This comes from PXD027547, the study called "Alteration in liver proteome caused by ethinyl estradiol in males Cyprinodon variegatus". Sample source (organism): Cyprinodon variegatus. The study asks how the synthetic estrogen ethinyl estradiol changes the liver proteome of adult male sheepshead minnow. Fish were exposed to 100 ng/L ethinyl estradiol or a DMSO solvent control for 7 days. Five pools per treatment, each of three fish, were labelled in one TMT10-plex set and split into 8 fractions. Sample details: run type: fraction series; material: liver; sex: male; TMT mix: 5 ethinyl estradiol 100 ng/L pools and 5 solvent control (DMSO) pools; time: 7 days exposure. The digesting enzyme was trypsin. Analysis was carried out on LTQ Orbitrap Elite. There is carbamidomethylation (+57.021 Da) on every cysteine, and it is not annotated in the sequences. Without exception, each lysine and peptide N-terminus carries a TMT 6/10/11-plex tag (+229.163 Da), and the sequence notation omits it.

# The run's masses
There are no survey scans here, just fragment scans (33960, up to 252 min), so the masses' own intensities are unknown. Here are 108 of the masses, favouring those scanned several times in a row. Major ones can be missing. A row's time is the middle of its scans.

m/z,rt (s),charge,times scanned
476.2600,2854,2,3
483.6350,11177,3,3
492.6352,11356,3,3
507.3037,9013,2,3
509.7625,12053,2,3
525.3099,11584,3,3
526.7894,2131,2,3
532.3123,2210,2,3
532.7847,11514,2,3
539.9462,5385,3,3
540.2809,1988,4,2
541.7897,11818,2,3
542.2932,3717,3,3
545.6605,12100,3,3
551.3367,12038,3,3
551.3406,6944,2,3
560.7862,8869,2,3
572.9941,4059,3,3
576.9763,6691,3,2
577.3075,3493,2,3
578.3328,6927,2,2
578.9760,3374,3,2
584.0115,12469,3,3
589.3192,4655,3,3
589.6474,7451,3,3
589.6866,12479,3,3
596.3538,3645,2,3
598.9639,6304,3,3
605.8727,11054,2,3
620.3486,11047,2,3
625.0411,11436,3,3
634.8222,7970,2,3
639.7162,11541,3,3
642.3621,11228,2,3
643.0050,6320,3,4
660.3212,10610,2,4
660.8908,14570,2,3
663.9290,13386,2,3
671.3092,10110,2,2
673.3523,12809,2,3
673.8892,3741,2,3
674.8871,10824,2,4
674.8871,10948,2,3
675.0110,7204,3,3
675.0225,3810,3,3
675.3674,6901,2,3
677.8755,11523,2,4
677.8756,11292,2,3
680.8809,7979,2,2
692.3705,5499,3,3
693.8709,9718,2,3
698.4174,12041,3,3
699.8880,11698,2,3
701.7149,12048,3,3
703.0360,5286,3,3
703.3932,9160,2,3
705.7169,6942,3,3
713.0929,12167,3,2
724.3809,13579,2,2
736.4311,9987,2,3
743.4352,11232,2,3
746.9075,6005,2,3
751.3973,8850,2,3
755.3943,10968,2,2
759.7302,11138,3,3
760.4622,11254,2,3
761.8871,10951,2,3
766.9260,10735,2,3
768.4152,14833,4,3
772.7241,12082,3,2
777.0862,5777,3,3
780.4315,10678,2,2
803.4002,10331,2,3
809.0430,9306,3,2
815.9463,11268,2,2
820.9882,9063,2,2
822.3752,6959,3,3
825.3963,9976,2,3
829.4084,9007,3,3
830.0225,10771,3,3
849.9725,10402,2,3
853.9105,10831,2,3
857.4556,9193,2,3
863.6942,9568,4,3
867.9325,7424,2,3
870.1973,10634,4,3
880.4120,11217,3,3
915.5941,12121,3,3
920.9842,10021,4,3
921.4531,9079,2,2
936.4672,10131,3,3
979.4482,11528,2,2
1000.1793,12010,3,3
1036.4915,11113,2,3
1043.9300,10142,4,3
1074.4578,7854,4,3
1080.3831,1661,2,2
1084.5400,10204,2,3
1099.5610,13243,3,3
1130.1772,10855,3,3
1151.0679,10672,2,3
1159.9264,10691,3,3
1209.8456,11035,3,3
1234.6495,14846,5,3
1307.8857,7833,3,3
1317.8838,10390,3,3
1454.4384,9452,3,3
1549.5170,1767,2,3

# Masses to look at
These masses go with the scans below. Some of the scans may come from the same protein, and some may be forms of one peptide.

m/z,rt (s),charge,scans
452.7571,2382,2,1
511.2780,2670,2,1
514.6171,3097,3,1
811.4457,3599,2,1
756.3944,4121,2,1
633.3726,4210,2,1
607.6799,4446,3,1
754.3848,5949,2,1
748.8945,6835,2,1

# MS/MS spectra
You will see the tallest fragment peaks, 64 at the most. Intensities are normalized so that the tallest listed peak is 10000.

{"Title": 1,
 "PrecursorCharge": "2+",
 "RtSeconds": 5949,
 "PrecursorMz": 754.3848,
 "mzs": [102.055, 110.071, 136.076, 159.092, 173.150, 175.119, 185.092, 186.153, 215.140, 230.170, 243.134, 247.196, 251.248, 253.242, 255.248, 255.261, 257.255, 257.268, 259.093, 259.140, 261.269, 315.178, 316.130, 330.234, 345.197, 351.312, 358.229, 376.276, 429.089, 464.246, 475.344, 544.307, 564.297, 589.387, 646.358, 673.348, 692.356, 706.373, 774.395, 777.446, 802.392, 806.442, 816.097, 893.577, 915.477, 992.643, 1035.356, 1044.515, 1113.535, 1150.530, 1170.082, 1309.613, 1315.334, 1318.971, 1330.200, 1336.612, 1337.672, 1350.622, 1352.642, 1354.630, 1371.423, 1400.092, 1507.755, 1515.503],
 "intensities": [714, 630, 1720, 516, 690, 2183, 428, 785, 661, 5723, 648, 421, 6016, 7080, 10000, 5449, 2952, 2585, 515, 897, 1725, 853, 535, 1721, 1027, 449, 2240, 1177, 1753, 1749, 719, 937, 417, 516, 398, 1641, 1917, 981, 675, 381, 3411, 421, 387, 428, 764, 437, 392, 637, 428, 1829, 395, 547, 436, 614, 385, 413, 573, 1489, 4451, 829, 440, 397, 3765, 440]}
Fragment ions:
mz,ion
175.12,y1 +R
464.25,y4 +STT
706.37,y6 +LE
1150.53,y9 +WEE
358.23,b1 +Q
544.31,b2 +W
673.35,b3 +E
802.39,b4 +E
915.48,b5 +L
1044.52,b6 +E
259.14,y2-NH3
1113.54,b7-H2O
330.23,a1
774.40,a4
1507.76,prec
102.06,immonium E
159.09,immonium W
230.17,tag ion
Match: QWEELESTTR [near certain]
From: Spectrin beta chain (A0A3Q2GIH4)

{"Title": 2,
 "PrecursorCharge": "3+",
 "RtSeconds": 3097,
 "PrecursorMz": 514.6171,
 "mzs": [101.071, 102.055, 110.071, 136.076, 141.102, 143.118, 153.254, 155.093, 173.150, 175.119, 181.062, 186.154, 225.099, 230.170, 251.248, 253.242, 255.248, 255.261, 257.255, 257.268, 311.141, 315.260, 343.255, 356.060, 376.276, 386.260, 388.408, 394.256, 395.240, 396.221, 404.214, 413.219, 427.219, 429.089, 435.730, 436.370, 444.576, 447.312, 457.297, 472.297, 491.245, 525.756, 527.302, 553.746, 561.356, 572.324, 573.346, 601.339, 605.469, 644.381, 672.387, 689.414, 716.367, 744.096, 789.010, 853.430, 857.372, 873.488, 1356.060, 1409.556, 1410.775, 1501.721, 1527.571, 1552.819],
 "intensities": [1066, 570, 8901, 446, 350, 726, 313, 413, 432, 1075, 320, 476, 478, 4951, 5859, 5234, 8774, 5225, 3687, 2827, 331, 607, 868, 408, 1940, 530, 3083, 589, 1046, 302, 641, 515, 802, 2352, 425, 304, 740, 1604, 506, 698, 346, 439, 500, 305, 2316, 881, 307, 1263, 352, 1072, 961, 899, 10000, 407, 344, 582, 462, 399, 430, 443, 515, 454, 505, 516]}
Fragment ions:
mz,ion
376.28,y1 +K
447.31,y2 +A
561.36,y3 +N
689.41,y4 +Q
343.26,b1 +L
472.30,b2 +E
601.34,b3 +E
716.37,b4 +D
853.43,b5 +H
427.22,b5 2+
491.25,b6 2+ +Q
672.39,y4-NH3
315.26,a1
573.35,a3
101.07,immonium Q
102.06,immonium E
110.07,immonium H
230.17,tag ion
Match: LEEDHQNAK [near certain]
From: Threonine aldolase 1 (A0A3Q2DHE5)

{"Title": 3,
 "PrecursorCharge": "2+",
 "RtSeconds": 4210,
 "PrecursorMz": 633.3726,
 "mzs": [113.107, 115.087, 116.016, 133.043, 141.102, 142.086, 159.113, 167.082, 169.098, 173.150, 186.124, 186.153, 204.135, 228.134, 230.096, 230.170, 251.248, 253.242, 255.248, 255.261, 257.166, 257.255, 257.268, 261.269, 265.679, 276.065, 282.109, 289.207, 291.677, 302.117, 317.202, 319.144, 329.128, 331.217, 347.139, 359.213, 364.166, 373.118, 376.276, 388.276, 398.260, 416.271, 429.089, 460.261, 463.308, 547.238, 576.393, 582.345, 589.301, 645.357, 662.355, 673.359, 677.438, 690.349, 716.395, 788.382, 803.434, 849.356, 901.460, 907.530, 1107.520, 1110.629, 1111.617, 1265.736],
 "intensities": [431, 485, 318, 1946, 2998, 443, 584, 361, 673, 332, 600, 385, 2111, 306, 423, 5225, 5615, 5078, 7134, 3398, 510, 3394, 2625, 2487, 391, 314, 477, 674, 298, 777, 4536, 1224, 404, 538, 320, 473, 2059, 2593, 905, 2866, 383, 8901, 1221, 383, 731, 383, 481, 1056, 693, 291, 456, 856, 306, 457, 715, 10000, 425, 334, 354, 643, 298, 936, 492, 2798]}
Fragment ions:
mz,ion
376.28,y1 +K
463.31,y2 +S
576.39,y3 +L
677.44,y4 +T
907.53,y6 +TE
359.21,b1 +E
460.26,b2 +T
589.30,b3 +E
690.35,b4 +T
803.43,b5 +L
331.22,a1
662.36,a4
1265.74,prec
230.17,tag ion
Match: ETETLSK [likely]
From: Metadherin a (A0A3Q2DKG9), if the peptide is right

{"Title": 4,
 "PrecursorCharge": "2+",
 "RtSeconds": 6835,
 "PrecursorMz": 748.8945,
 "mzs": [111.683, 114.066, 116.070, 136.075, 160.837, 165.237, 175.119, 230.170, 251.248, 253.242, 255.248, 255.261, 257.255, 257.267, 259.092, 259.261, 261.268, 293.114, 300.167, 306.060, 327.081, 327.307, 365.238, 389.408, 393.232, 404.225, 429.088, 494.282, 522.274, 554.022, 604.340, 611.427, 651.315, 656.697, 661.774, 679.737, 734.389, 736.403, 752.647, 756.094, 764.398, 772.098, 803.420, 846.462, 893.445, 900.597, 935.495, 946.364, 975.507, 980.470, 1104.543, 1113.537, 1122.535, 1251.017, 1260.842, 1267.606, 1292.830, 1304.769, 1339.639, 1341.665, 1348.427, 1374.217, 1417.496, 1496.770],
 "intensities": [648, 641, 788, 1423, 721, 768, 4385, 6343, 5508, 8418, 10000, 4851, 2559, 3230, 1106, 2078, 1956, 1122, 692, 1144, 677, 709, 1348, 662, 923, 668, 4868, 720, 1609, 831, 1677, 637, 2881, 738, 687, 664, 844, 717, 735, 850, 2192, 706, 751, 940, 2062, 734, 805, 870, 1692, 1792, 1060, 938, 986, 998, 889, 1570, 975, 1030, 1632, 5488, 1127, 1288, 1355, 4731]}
Fragment ions:
mz,ion
175.12,y1 +R
404.23,y4 +SAA
604.34,y6 +SL
846.46,y8 +LE
975.51,y9 +E
1104.54,y10 +E
393.23,b1 +Y
522.27,b2 +E
651.32,b3 +E
764.40,b4 +L
893.45,b5 +E
980.47,b6 +S
300.17,y3-NH3
365.24,a1
494.28,a2
736.40,a4
1496.77,prec
136.08,immonium Y
230.17,tag ion
Match: YEELESLSAAR [near certain]
From: Spectrin beta chain (A0A3Q2GIH4)

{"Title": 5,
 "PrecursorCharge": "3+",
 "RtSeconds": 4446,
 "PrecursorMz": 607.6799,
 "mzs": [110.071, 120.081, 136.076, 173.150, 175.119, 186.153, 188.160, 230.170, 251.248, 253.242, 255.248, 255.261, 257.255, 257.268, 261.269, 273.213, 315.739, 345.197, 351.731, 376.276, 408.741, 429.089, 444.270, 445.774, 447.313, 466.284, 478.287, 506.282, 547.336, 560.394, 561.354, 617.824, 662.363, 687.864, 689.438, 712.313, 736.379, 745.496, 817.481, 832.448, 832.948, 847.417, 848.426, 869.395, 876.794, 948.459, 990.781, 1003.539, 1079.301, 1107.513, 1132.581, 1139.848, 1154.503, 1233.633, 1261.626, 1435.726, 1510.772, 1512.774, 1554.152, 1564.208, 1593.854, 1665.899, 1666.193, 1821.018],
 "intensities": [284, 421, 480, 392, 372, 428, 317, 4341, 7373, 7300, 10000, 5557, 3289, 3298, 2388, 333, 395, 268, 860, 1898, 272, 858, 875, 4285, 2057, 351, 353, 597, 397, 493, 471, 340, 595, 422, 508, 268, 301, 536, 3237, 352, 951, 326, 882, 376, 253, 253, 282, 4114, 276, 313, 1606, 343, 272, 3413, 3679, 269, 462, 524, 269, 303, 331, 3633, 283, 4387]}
Fragment ions:
mz,ion
376.28,y1 +K
447.31,y2 +A
560.39,y3 +I
689.44,y4 +E
351.73,b2 2+ +KD
817.48,b3 +D
1003.54,b5 +AD
1132.58,b6 +E
1261.63,b7 +E
687.86,b8 2+ +I
1233.63,a7
1821.02,prec
230.17,tag ion
Match: KDDADEEIAK [near certain]
From: Calnexin (A0A3Q2CM77)

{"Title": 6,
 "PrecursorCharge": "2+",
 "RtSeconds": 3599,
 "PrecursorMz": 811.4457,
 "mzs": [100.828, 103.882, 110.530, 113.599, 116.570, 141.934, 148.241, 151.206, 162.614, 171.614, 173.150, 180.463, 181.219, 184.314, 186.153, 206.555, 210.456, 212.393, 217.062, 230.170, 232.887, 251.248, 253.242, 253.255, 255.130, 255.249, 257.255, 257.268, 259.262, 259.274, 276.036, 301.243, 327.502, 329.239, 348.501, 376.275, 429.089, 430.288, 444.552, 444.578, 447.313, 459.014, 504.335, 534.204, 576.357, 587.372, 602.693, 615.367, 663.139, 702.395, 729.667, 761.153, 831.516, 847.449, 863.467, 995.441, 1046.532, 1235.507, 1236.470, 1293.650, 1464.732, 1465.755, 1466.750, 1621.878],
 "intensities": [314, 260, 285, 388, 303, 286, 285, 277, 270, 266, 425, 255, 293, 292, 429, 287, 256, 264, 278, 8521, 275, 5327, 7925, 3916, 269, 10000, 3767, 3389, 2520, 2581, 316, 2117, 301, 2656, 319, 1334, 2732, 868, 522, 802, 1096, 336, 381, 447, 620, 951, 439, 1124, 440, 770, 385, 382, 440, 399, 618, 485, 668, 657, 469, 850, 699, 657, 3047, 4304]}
Fragment ions:
mz,ion
376.28,y1 +K
447.31,y2 +A
576.36,y3 +E
863.47,y6 +SAE
1293.65,y11
329.24,b1 +V
430.29,b2 +T
615.37,b4 +GQ
702.40,b5 +S
1046.53,b9
301.24,a1
587.37,a4
1621.88,prec
230.17,tag ion
Match: VTGQSGSAEEAK [very likely]
From: Metadherin a (A0A3Q2DKG9)

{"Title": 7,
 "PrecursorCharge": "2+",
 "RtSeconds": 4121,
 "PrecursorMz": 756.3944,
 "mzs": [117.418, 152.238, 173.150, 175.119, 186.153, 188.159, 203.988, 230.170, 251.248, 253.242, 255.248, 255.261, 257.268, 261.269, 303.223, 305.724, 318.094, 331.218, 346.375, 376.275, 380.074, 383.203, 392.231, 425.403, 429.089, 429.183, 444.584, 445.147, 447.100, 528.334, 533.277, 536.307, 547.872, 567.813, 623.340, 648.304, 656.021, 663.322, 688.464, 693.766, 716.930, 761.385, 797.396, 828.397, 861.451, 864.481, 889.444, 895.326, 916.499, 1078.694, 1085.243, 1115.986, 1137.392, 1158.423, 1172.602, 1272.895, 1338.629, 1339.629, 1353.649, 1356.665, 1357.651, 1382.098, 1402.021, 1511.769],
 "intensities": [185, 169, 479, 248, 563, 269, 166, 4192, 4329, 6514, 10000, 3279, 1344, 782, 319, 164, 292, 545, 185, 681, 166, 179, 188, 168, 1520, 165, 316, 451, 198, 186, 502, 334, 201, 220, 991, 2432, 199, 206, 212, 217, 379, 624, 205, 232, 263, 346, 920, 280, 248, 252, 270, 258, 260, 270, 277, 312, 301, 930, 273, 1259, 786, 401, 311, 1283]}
Fragment ions:
mz,ion
376.28,y1 +K
536.31,y2 +C
623.34,y3 +S
864.48,y5 +LQ
331.22,b1 +T
533.28,b3 +SD
648.30,b4 +D
761.39,b5 +L
889.44,b6 +Q
303.22,a1
861.45,a6
1511.77,prec
230.17,tag ion
Match: TSDDLQSCK [very likely]
From: Carboxylic ester hydrolase (A0A3Q2DB06)

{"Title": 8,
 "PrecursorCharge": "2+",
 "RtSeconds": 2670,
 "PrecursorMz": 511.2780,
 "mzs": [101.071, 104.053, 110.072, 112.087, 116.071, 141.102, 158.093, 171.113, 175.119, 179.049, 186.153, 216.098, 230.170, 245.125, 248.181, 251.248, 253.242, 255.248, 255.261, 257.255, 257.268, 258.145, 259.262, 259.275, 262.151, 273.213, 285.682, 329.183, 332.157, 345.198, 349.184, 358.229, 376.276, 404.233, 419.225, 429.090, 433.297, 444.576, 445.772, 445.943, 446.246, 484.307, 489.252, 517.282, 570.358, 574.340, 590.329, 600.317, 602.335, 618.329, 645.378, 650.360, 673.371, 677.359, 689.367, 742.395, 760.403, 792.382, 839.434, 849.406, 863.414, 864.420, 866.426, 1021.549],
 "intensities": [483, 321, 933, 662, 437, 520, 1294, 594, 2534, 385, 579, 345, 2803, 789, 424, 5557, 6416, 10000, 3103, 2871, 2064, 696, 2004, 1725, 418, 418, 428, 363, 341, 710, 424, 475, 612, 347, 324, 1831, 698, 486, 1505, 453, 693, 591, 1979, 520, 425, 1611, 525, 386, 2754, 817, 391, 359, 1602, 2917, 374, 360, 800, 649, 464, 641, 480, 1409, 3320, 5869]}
Fragment ions:
mz,ion
175.12,y1 +R
262.15,y2 +S
349.18,y3 +S
590.33,y6 +GLA
677.36,y7 +S
345.20,b1 +D
489.25,b3 +SG
602.34,b4 +L
673.37,b5 +A
760.40,b6 +S
158.09,y1-NH3
245.13,y2-NH3
332.16,y3-NH3
742.40,b6-H2O
404.23,a2
574.34,a4
645.38,a5
1021.55,prec
258.15,internal SGL
329.18,internal SGLA
112.09,immonium R-NH3
230.17,tag ion
Match: DSGLASSR [near certain]
From: Spectrin beta chain (A0A3Q2GIH4)

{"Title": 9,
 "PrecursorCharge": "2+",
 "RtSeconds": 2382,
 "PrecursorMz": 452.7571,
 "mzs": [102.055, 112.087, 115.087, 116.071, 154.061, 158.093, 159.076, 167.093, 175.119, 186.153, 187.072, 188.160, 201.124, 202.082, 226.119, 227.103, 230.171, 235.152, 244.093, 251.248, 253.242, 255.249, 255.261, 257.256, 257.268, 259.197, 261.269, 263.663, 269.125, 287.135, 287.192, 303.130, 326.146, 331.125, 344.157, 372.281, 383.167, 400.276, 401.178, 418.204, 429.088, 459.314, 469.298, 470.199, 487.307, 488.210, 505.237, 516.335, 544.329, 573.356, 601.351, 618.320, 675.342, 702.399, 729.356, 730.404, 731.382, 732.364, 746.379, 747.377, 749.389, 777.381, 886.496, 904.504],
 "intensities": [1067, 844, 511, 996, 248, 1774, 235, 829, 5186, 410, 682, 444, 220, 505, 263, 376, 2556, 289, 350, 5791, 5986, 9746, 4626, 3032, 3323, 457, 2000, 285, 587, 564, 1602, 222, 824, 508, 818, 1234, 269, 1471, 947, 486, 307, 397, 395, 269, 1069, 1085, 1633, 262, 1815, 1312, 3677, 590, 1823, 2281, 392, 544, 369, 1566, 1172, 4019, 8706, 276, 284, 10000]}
Fragment ions:
mz,ion
175.12,y1 +R
418.20,y4 +GGE
505.24,y5 +S
618.32,y6 +I
287.19,b1 +G
400.28,b2 +I
487.31,b3 +S
544.33,b4 +G
601.35,b5 +G
158.09,y1-NH3
287.14,y2-NH3
344.16,y3-NH3
401.18,y4-NH3
488.21,y5-NH3
469.30,b3-H2O
259.20,a1
372.28,a2
459.31,a3
516.34,a4
573.36,a5
904.50,prec
202.08,internal SGG
244.09,internal GGE
331.13,internal SGGE
102.06,immonium E
112.09,immonium R-NH3
230.17,tag ion
Match: GISGGER [very likely]
From: ATP-binding cassette, sub-family G (WHITE), member 2a (A0A3Q2GG84)

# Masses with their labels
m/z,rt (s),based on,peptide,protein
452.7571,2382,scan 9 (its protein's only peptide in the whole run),GISGGER,"ATP-binding cassette, sub-family G (WHITE), member 2a (A0A3Q2GG84) (rests on one peptide)"
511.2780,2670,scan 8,DSGLASSR,Spectrin beta chain (A0A3Q2GIH4)
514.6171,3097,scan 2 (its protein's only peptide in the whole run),LEEDHQNAK,Threonine aldolase 1 (A0A3Q2DHE5) (rests on one peptide)
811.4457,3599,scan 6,VTGQSGSAEEAK,Metadherin a (A0A3Q2DKG9)
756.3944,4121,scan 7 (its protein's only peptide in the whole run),TSDDLQSCK,Carboxylic ester hydrolase (A0A3Q2DB06) (rests on one peptide)
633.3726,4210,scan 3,ETETLSK (uncertain),"Metadherin a (A0A3Q2DKG9), if the peptide is right"
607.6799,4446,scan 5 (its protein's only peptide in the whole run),KDDADEEIAK,Calnexin (A0A3Q2CM77) (rests on one peptide)
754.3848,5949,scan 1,QWEELESTTR,Spectrin beta chain (A0A3Q2GIH4)
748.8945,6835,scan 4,YEELESLSAAR,Spectrin beta chain (A0A3Q2GIH4)

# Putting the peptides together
- Scans 1, 4 and 8: 3 peptides of Spectrin beta chain (A0A3Q2GIH4). These scans cover residues 742-752, 1272-1281 and 2011-2018 of its 2197 residues.